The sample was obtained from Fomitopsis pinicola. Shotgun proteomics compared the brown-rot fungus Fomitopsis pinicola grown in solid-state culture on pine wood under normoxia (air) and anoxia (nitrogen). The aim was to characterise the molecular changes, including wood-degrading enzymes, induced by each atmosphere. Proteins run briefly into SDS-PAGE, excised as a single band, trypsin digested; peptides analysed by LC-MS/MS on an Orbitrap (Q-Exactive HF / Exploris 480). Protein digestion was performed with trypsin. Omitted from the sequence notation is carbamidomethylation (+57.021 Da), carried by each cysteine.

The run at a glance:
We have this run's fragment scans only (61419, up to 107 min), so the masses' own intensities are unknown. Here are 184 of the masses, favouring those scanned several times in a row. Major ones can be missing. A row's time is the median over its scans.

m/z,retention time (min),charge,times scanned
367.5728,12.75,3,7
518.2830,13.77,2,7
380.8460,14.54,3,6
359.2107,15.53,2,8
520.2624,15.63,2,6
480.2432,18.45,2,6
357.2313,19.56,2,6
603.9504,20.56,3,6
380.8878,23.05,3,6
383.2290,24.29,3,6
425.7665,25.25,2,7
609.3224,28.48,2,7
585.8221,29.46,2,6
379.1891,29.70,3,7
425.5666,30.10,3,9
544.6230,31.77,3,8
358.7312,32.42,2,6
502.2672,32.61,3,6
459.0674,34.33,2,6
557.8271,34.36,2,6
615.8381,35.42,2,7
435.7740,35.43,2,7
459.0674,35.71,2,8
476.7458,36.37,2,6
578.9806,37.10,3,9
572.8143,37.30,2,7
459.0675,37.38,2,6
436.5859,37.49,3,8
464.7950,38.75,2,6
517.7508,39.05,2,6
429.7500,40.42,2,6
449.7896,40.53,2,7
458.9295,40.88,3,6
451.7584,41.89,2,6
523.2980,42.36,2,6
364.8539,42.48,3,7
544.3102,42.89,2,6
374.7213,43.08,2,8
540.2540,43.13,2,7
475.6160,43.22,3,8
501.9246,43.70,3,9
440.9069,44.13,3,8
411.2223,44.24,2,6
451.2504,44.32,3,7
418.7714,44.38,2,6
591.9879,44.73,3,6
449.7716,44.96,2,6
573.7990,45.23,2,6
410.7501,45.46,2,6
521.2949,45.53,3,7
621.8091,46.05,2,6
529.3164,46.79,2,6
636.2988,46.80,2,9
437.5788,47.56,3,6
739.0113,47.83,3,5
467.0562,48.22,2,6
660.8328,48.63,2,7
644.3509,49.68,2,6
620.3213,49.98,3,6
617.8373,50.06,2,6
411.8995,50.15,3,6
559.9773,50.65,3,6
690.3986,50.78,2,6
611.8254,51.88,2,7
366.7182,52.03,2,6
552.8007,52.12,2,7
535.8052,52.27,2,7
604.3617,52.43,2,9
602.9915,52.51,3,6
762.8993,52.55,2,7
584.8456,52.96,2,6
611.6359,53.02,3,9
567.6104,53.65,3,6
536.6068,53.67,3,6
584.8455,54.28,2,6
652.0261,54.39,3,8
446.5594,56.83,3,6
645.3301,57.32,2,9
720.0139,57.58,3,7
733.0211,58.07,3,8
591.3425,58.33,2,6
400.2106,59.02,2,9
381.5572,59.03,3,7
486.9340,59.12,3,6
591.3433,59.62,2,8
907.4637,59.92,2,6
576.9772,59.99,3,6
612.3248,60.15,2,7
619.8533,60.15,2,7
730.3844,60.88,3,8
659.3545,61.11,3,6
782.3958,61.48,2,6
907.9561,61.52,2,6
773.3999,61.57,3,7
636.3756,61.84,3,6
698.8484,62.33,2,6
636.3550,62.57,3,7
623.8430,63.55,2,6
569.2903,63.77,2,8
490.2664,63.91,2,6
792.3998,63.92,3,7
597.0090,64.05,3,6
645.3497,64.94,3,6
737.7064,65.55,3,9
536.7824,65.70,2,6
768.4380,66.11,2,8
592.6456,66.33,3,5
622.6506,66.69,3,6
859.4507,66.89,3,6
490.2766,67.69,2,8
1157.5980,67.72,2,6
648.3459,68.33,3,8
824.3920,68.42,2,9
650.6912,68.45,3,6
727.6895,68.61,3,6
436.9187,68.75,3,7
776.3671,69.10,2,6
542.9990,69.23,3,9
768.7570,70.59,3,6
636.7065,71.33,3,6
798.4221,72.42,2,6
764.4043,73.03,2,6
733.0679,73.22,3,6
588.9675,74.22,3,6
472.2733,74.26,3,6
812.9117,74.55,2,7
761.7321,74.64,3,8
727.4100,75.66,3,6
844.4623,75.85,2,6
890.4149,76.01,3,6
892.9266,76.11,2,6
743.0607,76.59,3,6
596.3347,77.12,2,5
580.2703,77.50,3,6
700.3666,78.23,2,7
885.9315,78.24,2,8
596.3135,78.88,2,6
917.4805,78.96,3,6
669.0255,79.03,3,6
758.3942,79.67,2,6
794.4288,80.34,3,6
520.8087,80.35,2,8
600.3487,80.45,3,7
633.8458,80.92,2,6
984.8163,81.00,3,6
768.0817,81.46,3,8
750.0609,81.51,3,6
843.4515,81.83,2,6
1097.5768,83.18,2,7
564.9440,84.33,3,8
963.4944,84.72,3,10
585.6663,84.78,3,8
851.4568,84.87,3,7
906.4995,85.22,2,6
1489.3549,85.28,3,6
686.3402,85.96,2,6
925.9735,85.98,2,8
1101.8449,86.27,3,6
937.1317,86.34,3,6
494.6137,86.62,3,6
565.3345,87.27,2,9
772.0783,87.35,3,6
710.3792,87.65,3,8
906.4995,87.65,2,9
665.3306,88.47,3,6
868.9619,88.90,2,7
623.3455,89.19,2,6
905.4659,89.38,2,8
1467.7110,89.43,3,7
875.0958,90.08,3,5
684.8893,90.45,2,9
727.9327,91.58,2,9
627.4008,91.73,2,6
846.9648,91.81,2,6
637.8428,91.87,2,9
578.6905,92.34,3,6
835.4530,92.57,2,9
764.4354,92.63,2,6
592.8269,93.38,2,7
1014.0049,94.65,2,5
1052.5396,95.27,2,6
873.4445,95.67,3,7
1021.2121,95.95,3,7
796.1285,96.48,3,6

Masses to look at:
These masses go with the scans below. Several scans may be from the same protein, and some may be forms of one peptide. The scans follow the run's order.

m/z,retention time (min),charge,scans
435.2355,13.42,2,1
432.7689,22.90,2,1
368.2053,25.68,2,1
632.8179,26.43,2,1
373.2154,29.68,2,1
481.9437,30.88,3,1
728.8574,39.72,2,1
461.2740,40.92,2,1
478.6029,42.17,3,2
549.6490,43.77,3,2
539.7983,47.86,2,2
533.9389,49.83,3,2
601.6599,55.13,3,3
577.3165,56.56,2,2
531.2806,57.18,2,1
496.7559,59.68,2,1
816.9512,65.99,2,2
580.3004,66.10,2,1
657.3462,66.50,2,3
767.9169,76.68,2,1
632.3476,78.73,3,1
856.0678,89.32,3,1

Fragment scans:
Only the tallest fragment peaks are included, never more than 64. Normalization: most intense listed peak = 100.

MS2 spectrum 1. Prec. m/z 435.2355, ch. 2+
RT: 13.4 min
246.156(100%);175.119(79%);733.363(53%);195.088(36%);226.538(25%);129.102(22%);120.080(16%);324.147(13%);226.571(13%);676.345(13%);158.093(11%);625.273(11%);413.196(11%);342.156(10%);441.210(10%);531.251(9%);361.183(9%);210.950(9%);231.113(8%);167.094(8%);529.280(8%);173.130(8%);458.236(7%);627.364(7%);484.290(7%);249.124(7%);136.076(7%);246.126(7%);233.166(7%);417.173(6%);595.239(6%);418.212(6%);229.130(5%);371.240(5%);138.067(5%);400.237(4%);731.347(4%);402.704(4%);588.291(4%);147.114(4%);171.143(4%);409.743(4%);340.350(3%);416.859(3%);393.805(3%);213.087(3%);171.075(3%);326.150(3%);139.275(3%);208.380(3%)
Candidate: no confident match
Part of the spectrum fits: HGFAPDAR/2 at m/z 435.71, with y1 175.119, b2 195.088, y2 246.156, b3 342.156, y3 361.183, b4 413.196, y4 458.236, b6 625.273, y6 676.345, y7 733.363

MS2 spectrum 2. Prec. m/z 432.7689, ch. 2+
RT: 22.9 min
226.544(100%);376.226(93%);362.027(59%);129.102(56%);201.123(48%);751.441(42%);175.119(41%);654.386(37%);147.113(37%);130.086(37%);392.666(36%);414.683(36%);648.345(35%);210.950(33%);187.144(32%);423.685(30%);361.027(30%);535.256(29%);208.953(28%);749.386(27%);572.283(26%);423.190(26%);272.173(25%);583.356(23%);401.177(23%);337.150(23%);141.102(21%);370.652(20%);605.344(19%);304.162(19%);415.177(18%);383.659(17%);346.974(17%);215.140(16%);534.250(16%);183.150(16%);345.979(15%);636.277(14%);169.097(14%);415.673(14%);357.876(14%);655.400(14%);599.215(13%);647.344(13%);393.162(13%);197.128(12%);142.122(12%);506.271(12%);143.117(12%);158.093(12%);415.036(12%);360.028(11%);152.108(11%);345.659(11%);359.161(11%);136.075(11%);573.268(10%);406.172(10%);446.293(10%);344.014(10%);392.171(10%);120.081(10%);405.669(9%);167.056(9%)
Candidate: none found

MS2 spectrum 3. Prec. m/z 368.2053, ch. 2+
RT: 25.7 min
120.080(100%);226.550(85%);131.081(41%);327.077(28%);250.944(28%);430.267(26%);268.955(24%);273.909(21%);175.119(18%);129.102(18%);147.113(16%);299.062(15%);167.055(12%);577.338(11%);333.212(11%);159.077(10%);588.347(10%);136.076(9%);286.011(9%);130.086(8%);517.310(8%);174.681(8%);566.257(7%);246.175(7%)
Candidate: SAFPVSK [leaning, 80%]; alternatively another sequence or form [doubtful, 20%]
Source protein: Uncharacterized protein (FOMPIDRAFT_1026993, S8ETE3, Fomitopsis schrenkii), if the peptide is right
Peaks accounted for: [(147.113, "y1"), (333.212, "y3"), (430.267, "y4"), (577.338, "y5"), (159.077, "b2"), (129.102, "y1-18"), (130.086, "y1-17"), (131.081, "a2"), (120.080, "F immonium")]

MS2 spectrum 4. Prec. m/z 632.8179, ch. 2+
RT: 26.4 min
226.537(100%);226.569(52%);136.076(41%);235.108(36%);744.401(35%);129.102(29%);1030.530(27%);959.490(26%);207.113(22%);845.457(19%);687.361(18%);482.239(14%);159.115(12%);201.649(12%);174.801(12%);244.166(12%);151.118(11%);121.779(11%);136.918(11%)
Candidate: YAEGGAASVQVGR [tentative, 50%]; alternatively another sequence or form [tentative, 50%]
Source protein: Nitrogen regulatory protein areA GATA-like domain-containing protein (FOMPIDRAFT_1143052, S8EES3, Fomitopsis schrenkii), if the peptide is right
Peaks accounted for: [(1030.530, "y11"), (235.108, "b2"), (207.113, "a2"), (136.076, "Y immonium")]

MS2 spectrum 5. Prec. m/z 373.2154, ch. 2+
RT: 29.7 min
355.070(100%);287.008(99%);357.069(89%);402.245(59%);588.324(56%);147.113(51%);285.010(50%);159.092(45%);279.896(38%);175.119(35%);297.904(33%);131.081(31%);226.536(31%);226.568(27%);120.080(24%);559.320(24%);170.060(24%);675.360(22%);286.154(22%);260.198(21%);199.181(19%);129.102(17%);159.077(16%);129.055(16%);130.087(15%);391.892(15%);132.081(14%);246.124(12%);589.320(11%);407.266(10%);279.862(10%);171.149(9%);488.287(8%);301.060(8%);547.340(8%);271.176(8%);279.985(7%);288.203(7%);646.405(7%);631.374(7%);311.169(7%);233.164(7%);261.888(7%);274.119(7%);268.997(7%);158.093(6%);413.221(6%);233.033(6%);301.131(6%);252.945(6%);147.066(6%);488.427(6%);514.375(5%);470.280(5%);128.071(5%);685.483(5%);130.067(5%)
Candidate: unknown

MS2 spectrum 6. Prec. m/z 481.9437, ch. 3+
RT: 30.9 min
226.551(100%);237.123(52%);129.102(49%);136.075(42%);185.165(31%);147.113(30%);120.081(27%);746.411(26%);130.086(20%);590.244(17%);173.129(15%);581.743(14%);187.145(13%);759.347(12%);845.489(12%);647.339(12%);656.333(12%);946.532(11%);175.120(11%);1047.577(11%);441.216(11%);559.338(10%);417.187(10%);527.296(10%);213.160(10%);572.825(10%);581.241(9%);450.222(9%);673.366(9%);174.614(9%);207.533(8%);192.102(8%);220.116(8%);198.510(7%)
Candidate: VLSPTTVVEQSKR [confident, 99%]
Source protein: Ribose-5-phosphate isomerase (FOMPIDRAFT_39757, S8F5X7, Fomitopsis schrenkii)
Peaks accounted for: [(175.120, "y1"), (647.339, "y5"), (746.411, "y6"), (845.489, "y7"), (946.532, "y8"), (1047.577, "y9"), (572.825, "y10(2+)"), (213.160, "b2"), (185.165, "a2")]

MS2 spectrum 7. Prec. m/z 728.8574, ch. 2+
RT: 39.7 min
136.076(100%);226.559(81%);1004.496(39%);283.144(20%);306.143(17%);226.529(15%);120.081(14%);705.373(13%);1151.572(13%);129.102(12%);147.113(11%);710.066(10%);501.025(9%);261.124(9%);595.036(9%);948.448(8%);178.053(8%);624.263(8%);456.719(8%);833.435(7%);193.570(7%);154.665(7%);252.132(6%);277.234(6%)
Candidate: AAYFGNQDGSVTVK [fairly confident, 90%]
Source protein: Ribose-5-phosphate isomerase (FOMPIDRAFT_39757, S8F5X7, Fomitopsis schrenkii)
Peaks accounted for: [(147.113, "y1"), (705.373, "y7"), (833.435, "y8"), (1004.496, "y10"), (1151.572, "y11"), (306.143, "b3"), (129.102, "y1-18"), (120.081, "F immonium"), (136.076, "Y immonium")]

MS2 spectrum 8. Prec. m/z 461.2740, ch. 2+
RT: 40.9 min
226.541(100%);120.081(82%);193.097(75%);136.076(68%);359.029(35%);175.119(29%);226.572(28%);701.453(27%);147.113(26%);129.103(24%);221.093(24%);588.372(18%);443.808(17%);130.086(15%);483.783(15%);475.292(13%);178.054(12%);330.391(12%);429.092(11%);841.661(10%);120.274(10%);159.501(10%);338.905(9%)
Candidate: GYLLQTVK [confident, 98%]
Source protein: Aminotransferase class I/classII large domain-containing protein (FOMPIDRAFT_156336, S8FWZ3, Fomitopsis schrenkii)
Peaks accounted for: [(147.113, "y1"), (475.292, "y4"), (588.372, "y5"), (701.453, "y6"), (221.093, "b2"), (129.103, "y1-18"), (130.086, "y1-17"), (193.097, "a2"), (136.076, "Y immonium")]

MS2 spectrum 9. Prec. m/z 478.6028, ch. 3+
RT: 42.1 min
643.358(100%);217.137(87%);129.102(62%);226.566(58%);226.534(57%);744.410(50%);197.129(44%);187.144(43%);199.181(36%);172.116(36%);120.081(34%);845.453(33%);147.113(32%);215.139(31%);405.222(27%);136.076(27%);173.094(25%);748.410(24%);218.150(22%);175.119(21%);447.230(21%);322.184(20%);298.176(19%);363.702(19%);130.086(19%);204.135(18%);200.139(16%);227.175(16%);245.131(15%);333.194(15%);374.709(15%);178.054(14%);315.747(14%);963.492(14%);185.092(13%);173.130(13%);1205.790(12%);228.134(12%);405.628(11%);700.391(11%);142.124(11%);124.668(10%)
Candidate: MIIINTPHNPVGK [fairly confident, 90%]
Source protein: Aminotransferase class I/classII large domain-containing protein (FOMPIDRAFT_156336, S8FWZ3, Fomitopsis schrenkii)
Peaks accounted for: [(147.113, "y1"), (204.135, "y2"), (748.410, "y7"), (374.709, "y7(2+)"), (963.492, "y9"), (245.131, "b2"), (129.102, "y1-18"), (130.086, "y1-17"), (217.137, "a2")]

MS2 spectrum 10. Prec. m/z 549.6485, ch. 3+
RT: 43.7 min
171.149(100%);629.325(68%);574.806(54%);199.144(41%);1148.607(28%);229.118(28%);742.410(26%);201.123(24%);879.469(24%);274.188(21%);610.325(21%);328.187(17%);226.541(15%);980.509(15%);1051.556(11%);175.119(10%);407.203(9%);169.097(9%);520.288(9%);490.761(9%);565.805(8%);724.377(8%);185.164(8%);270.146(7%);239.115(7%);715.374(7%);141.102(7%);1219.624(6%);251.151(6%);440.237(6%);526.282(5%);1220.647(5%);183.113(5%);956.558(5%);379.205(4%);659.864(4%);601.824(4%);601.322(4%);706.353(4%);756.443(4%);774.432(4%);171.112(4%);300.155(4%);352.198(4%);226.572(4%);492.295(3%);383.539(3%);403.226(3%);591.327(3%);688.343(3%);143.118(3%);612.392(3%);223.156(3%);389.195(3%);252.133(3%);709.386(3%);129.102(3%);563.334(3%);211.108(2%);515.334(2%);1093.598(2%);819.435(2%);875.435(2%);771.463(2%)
Candidate: VLQNVHSLGSPGAVLR [fairly confident, 90%]
Source protein: Ribose-5-phosphate isomerase (FOMPIDRAFT_39757, S8F5X7, Fomitopsis schrenkii)
Peaks accounted for: [(175.119, "y1"), (515.334, "y5"), (612.392, "y6"), (756.443, "y8"), (956.558, "y10"), (1093.598, "y11"), (774.432, "y15(2+)"), (709.386, "y14-17(2+)"), (185.164, "a2")]
Probably co-isolated: VVEVAPATHLPEEVR/3 at m/z 549.30, with b2 199.144, y2 274.188, b3 328.187, y5 629.325, y6 742.410, y7 879.469, y9 1051.556, y10 1148.607

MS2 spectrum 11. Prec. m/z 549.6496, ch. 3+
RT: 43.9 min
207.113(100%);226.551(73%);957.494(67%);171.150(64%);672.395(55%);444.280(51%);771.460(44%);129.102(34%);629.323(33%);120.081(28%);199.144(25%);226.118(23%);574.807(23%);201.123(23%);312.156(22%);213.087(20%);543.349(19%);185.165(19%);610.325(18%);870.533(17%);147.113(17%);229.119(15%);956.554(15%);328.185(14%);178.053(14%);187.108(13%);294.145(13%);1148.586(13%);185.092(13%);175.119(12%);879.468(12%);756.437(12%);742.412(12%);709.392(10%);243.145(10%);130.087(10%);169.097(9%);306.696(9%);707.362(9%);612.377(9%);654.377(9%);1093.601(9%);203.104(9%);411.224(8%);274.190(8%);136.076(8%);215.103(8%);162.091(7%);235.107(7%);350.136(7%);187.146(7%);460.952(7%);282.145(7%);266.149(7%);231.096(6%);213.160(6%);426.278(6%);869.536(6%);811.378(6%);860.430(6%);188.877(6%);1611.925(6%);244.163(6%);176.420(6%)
The same precursor as scan 10 and at about the same time. Shared peaks include scan 10's y1, y6, y8 and y10.
Candidate: VLQNVHSLGSPGAVLR [fairly confident, 90%]
Source protein: Ribose-5-phosphate isomerase (FOMPIDRAFT_39757, S8F5X7, Fomitopsis schrenkii)
Peaks accounted for: [(175.119, "y1"), (612.377, "y6"), (306.696, "y6(2+)"), (756.437, "y8"), (956.554, "y10"), (213.160, "b2"), (185.165, "a2")]
Probably co-isolated: VVEVAPATHLPEEVR/3 at m/z 549.30, with b2 199.144, y2 274.190, b3 328.185, y5 629.323, y6 742.412, y7 879.468

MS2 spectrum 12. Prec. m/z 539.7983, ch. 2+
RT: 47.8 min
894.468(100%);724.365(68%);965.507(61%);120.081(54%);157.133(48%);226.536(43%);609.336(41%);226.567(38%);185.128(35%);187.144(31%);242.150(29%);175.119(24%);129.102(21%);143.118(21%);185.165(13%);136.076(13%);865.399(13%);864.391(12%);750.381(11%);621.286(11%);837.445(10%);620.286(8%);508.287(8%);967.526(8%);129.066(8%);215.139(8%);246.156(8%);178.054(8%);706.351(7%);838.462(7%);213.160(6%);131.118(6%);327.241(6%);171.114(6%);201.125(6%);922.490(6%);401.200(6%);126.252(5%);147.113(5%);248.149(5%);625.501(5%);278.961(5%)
Candidate: IAGIDTYVAR [confident, 99%]
Source protein: Dienelactone hydrolase domain-containing protein (FOMPIDRAFT_1030925, S8FM91, Fomitopsis schrenkii)
Peaks accounted for: [(175.119, "y1"), (246.156, "y2"), (508.287, "y4"), (609.336, "y5"), (724.365, "y6"), (837.445, "y7"), (894.468, "y8"), (965.507, "y9"), (185.128, "b2"), (242.150, "b3"), (706.351, "y6-18"), (157.133, "a2"), (129.066, "int. AG"), (143.118, "int. GI-28"), (171.114, "int. GI"), (136.076, "Y immonium")]

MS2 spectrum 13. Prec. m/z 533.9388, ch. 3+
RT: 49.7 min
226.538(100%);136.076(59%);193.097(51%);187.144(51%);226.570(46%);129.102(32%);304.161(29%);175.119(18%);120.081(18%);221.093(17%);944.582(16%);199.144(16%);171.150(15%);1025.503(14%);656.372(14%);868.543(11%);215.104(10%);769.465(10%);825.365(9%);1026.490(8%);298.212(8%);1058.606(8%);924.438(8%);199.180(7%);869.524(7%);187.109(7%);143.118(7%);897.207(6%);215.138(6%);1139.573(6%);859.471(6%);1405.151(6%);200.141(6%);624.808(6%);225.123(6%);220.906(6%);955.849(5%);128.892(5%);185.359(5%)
Candidate: GYLLQTVKDYDER [confident, 99%]
Source protein: Aminotransferase class I/classII large domain-containing protein (FOMPIDRAFT_156336, S8FWZ3, Fomitopsis schrenkii)
Peaks accounted for: [(175.119, "y1"), (304.161, "y2"), (825.365, "y6"), (924.438, "y7"), (1025.503, "y8"), (221.093, "b2"), (624.808, "y10-18(2+)"), (193.097, "a2"), (136.076, "Y immonium")]

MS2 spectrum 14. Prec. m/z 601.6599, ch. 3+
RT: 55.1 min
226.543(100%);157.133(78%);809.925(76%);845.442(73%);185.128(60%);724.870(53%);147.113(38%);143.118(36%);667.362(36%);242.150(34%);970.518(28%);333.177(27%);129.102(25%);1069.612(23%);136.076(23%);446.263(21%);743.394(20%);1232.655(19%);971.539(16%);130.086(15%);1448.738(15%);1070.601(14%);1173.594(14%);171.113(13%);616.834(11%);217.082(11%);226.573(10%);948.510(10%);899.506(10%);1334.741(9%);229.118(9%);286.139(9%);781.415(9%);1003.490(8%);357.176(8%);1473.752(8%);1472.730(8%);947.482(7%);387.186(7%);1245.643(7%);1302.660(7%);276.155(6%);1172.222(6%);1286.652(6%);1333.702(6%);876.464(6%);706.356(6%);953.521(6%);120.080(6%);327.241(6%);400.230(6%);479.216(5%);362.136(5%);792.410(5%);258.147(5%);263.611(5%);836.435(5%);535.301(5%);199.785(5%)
Compared with scan 12, the neutral mass is about 724.38 Da heavier. Recurring here: scan 12's b2 and b3. Moved by the same mass: scan 12's y4 to 1232.655 (y11 here), y5 to 1333.702 (y12 here), y6 to 1448.738 (y13 here).
Candidate: IAGIDTYVARPAELGEK [confident, 99%]
Source protein: Dienelactone hydrolase domain-containing protein (FOMPIDRAFT_1030925, S8FM91, Fomitopsis schrenkii)
Peaks accounted for: [(147.113, "y1"), (276.155, "y2"), (333.177, "y3"), (446.263, "y4"), (743.394, "y7"), (535.301, "y10(2+)"), (1232.655, "y11"), (616.834, "y11(2+)"), (1333.702, "y12"), (667.362, "y12(2+)"), (1448.738, "y13"), (724.870, "y13(2+)"), (781.415, "y14(2+)"), (809.925, "y15(2+)"), (845.442, "y16(2+)"), (185.128, "b2"), (242.150, "b3"), (129.102, "y1-18"), (130.086, "y1-17"), (258.147, "y2-18"), (836.435, "y16-18(2+)"), (157.133, "a2"), (143.118, "int. GI-28"), (171.113, "int. GI"), (217.082, "int. DT"), (229.118, "int. ID"), (286.139, "int. GID"), (357.176, "int. AGID"), (387.186, "int. GIDT"), (479.216, "int. DTYV"), (136.076, "Y immonium")]

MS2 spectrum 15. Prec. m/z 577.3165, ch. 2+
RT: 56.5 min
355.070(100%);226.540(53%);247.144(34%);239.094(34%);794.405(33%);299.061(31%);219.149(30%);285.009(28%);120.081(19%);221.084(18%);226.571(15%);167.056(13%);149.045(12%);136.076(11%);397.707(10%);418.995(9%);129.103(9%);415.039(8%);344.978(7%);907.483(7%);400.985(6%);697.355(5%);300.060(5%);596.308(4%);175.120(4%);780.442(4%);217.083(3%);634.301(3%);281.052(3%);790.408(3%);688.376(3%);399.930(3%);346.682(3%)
Candidate: VFIPTSFQSK [fairly confident, 90%]
Source protein: Ribose-5-phosphate isomerase (FOMPIDRAFT_39757, S8F5X7, Fomitopsis schrenkii)
Peaks accounted for: [(596.308, "y5"), (697.355, "y6"), (794.405, "y7"), (397.707, "y7(2+)"), (907.483, "y8"), (247.144, "b2"), (129.103, "y1-18"), (219.149, "a2"), (120.081, "F immonium")]

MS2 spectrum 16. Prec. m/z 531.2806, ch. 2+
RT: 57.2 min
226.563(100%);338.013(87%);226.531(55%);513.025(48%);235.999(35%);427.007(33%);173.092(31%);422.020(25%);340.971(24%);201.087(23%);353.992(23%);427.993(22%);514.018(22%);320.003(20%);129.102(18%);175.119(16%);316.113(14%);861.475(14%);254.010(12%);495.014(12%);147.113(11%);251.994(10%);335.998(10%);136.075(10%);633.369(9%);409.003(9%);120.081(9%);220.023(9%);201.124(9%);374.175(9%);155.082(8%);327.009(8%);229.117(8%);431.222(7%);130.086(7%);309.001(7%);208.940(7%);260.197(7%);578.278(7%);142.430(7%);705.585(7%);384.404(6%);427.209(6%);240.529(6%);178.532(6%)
Candidate: AEDIMIEIK [fairly confident, 90%]
Source protein: Dienelactone hydrolase domain-containing protein (FOMPIDRAFT_1030925, S8FM91, Fomitopsis schrenkii)
Peaks accounted for: [(147.113, "y1"), (260.197, "y2"), (633.369, "y5"), (861.475, "y7"), (201.087, "b2"), (316.113, "b3"), (129.102, "y1-18"), (130.086, "y1-17"), (173.092, "a2")]

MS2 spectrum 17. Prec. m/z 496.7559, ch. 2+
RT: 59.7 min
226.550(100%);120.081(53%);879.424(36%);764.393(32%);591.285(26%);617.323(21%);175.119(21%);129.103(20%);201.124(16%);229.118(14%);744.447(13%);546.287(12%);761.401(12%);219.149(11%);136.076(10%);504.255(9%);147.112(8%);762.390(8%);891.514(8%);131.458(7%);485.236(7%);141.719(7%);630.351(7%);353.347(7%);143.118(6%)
Candidate: IDFAELER [confident, 99%]
Source protein: Aminotransferase class I/classII large domain-containing protein (FOMPIDRAFT_156336, S8FWZ3, Fomitopsis schrenkii)
Peaks accounted for: [(175.119, "y1"), (546.287, "y4"), (617.323, "y5"), (764.393, "y6"), (879.424, "y7"), (229.118, "b2"), (201.124, "a2"), (120.081, "F immonium")]

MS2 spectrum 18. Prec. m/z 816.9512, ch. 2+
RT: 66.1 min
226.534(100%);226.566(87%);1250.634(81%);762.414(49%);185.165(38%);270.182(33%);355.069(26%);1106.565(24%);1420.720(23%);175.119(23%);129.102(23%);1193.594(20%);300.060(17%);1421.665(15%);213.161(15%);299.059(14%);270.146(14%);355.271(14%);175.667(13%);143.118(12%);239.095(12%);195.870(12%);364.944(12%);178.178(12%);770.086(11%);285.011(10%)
Candidate: VIGIGSGSTVPYVVER [fairly confident, 90%]
Source protein: Ribose-5-phosphate isomerase (FOMPIDRAFT_39757, S8F5X7, Fomitopsis schrenkii)
Peaks accounted for: [(175.119, "y1"), (762.414, "y6"), (1106.565, "y10"), (1193.594, "y11"), (1250.634, "y12"), (1420.720, "y14"), (213.161, "b2"), (270.182, "b3"), (185.165, "a2")]

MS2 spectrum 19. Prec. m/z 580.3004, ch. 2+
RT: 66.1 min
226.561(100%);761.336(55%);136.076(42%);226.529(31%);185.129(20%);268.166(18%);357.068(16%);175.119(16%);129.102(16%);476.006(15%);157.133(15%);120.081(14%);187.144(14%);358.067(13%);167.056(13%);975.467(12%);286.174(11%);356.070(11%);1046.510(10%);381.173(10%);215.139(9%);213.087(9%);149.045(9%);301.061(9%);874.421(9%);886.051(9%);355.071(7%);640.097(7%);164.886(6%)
Candidate: IATLPGMWDR [confident, 99%]
Source protein: Aminotransferase class I/classII large domain-containing protein (FOMPIDRAFT_156336, S8FWZ3, Fomitopsis schrenkii)
Peaks accounted for: [(175.119, "y1"), (761.336, "y6"), (381.173, "y6(2+)"), (874.421, "y7"), (975.467, "y8"), (1046.510, "y9"), (185.129, "b2"), (286.174, "b3"), (268.166, "b3-18"), (157.133, "a2")]

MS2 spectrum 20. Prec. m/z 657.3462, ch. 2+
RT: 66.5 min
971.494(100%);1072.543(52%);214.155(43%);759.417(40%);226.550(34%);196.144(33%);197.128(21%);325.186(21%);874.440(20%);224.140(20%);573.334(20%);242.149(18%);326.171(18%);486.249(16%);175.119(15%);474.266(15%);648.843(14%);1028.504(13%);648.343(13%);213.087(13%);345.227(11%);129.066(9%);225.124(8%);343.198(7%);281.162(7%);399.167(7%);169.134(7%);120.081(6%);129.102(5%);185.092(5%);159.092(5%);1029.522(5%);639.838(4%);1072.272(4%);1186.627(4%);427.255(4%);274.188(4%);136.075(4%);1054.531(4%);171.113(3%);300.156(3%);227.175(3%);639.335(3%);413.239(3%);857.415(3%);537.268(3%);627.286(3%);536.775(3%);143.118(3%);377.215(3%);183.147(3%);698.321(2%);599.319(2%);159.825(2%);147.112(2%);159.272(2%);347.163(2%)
Candidate: QITPDWVEAVR [confident, 99%]
Source protein: Dienelactone hydrolase domain-containing protein (FOMPIDRAFT_1030925, S8FM91, Fomitopsis schrenkii)
Peaks accounted for: [(175.119, "y1"), (274.188, "y2"), (345.227, "y3"), (474.266, "y4"), (573.334, "y5"), (759.417, "y6"), (874.440, "y7"), (971.494, "y8"), (486.249, "y8(2+)"), (1072.543, "y9"), (536.775, "y9(2+)"), (242.149, "b2"), (343.198, "b3"), (857.415, "y7-17"), (1054.531, "y9-18"), (224.140, "b2-18"), (225.124, "b2-17"), (325.186, "b3-18"), (326.171, "b3-17"), (537.268, "b5-18"), (214.155, "a2"), (648.343, "prec-18(2+)"), (143.118, "int. AV-28"), (171.113, "int. AV"), (185.092, "int. PD-28"), (213.087, "int. PD"), (300.156, "int. VEA"), (399.167, "int. PDW"), (159.092, "W immonium"), (648.843, "prec-18(2+) isotope")]

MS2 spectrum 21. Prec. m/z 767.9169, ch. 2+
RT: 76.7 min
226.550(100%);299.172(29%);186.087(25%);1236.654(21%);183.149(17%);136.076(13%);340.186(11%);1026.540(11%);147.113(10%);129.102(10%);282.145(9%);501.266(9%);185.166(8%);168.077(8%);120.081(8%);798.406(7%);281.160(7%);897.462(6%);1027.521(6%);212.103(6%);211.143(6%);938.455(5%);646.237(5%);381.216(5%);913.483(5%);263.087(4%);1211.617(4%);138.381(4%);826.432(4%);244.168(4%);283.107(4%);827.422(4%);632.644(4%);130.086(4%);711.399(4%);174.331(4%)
Candidate: QGIPIEVAQFAYAK [fairly confident, 90%]
Source protein: Ribose-5-phosphate isomerase (FOMPIDRAFT_39757, S8F5X7, Fomitopsis schrenkii)
Peaks accounted for: [(147.113, "y1"), (381.216, "y3"), (798.406, "y7"), (1026.540, "y9"), (1236.654, "y11"), (186.087, "b2"), (299.172, "b3"), (129.102, "y1-18"), (130.086, "y1-17"), (168.077, "b2-18"), (281.160, "b3-18"), (282.145, "b3-17"), (340.186, "int. PIE"), (120.081, "F immonium"), (136.076, "Y immonium")]

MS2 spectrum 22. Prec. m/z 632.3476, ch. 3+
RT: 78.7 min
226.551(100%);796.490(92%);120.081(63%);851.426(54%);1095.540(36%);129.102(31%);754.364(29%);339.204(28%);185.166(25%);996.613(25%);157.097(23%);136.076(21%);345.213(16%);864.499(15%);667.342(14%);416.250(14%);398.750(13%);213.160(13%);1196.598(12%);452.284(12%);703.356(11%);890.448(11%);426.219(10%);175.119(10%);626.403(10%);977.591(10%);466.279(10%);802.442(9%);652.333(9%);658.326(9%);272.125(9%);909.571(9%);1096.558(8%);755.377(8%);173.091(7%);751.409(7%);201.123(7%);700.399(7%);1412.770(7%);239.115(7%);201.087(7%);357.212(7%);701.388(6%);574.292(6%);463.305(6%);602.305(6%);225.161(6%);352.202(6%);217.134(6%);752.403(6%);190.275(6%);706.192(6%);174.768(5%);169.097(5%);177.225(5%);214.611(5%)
Candidate: VLAEAADTFILVADYRK [fairly confident, 90%]
Source protein: Ribose-5-phosphate isomerase (FOMPIDRAFT_39757, S8F5X7, Fomitopsis schrenkii)
Peaks accounted for: [(466.279, "y3"), (652.333, "y5"), (751.409, "y6"), (864.499, "y7"), (977.591, "y8"), (213.160, "b2"), (129.102, "y1-18"), (185.166, "a2"), (120.081, "F immonium"), (136.076, "Y immonium")]

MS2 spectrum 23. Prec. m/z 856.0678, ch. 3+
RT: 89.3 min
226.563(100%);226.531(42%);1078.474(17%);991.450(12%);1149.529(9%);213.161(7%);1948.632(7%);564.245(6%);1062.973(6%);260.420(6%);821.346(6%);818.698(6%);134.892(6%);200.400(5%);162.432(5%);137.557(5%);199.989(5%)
Candidate: IVFCSNSPLQEAAASGLEQMEER [fairly confident, 90%]
Source protein: Aminotransferase class I/classII large domain-containing protein (FOMPIDRAFT_156336, S8FWZ3, Fomitopsis schrenkii)
Peaks accounted for: [(564.245, "y4"), (821.346, "y6"), (991.450, "y8"), (1078.474, "y9"), (1149.529, "y10"), (213.161, "b2")]

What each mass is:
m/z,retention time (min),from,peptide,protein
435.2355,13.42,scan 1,unknown,-
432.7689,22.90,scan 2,unknown,-
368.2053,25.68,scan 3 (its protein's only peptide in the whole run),SAFPVSK (uncertain),"Uncharacterized protein (S8ETE3), if the peptide is right (rests on one peptide)"
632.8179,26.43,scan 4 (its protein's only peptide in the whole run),YAEGGAASVQVGR (uncertain),"Nitrogen regulatory protein areA GATA-like domain-containing protein (S8EES3), if the peptide is right (rests on one peptide)"
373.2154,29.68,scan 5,unknown,-
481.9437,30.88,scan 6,VLSPTTVVEQSKR,Ribose-5-phosphate isomerase (S8F5X7)
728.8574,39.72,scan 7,AAYFGNQDGSVTVK,Ribose-5-phosphate isomerase (S8F5X7)
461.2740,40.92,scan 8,GYLLQTVK,Aminotransferase class I/classII large domain-containing protein (S8FWZ3)
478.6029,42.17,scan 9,MIIINTPHNPVGK,Aminotransferase class I/classII large domain-containing protein (S8FWZ3)
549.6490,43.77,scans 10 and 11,VLQNVHSLGSPGAVLR,Ribose-5-phosphate isomerase (S8F5X7)
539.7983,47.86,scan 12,IAGIDTYVAR,Dienelactone hydrolase domain-containing protein (S8FM91)
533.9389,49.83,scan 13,GYLLQTVKDYDER,Aminotransferase class I/classII large domain-containing protein (S8FWZ3)
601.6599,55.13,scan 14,IAGIDTYVARPAELGEK,Dienelactone hydrolase domain-containing protein (S8FM91)
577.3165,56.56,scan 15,VFIPTSFQSK,Ribose-5-phosphate isomerase (S8F5X7)
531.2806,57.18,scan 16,AEDIMIEIK,Dienelactone hydrolase domain-containing protein (S8FM91)
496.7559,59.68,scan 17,IDFAELER,Aminotransferase class I/classII large domain-containing protein (S8FWZ3)
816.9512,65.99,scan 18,VIGIGSGSTVPYVVER,Ribose-5-phosphate isomerase (S8F5X7)
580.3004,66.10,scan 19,IATLPGMWDR,Aminotransferase class I/classII large domain-containing protein (S8FWZ3)
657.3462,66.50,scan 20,QITPDWVEAVR,Dienelactone hydrolase domain-containing protein (S8FM91)
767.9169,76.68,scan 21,QGIPIEVAQFAYAK,Ribose-5-phosphate isomerase (S8F5X7)
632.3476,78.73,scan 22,VLAEAADTFILVADYRK,Ribose-5-phosphate isomerase (S8F5X7)
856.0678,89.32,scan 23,IVFCSNSPLQEAAASGLEQMEER,Aminotransferase class I/classII large domain-containing protein (S8FWZ3)

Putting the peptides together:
- Scans 6, 7, 10, 11, 15, 18, 21 and 22: 7 peptides of Ribose-5-phosphate isomerase (FOMPIDRAFT_39757, S8F5X7, Fomitopsis schrenkii). These scans cover residues 9-21, 38-53, 66-75, 123-139, 150-179 and 234-247 of its 302 residues.
- Scans 8, 9, 13, 17, 19 and 23: 6 peptides of Aminotransferase class I/classII large domain-containing protein (FOMPIDRAFT_156336, S8FWZ3, Fomitopsis schrenkii). These scans cover residues 193-200, 208-220, 260-269 and 307-342 of its 451 residues.
- Scans 12, 14, 16 and 20: 4 peptides of Dienelactone hydrolase domain-containing protein (FOMPIDRAFT_1030925, S8FM91, Fomitopsis schrenkii). These scans cover residues 29-45, 115-125 and 198-206 of its 258 residues.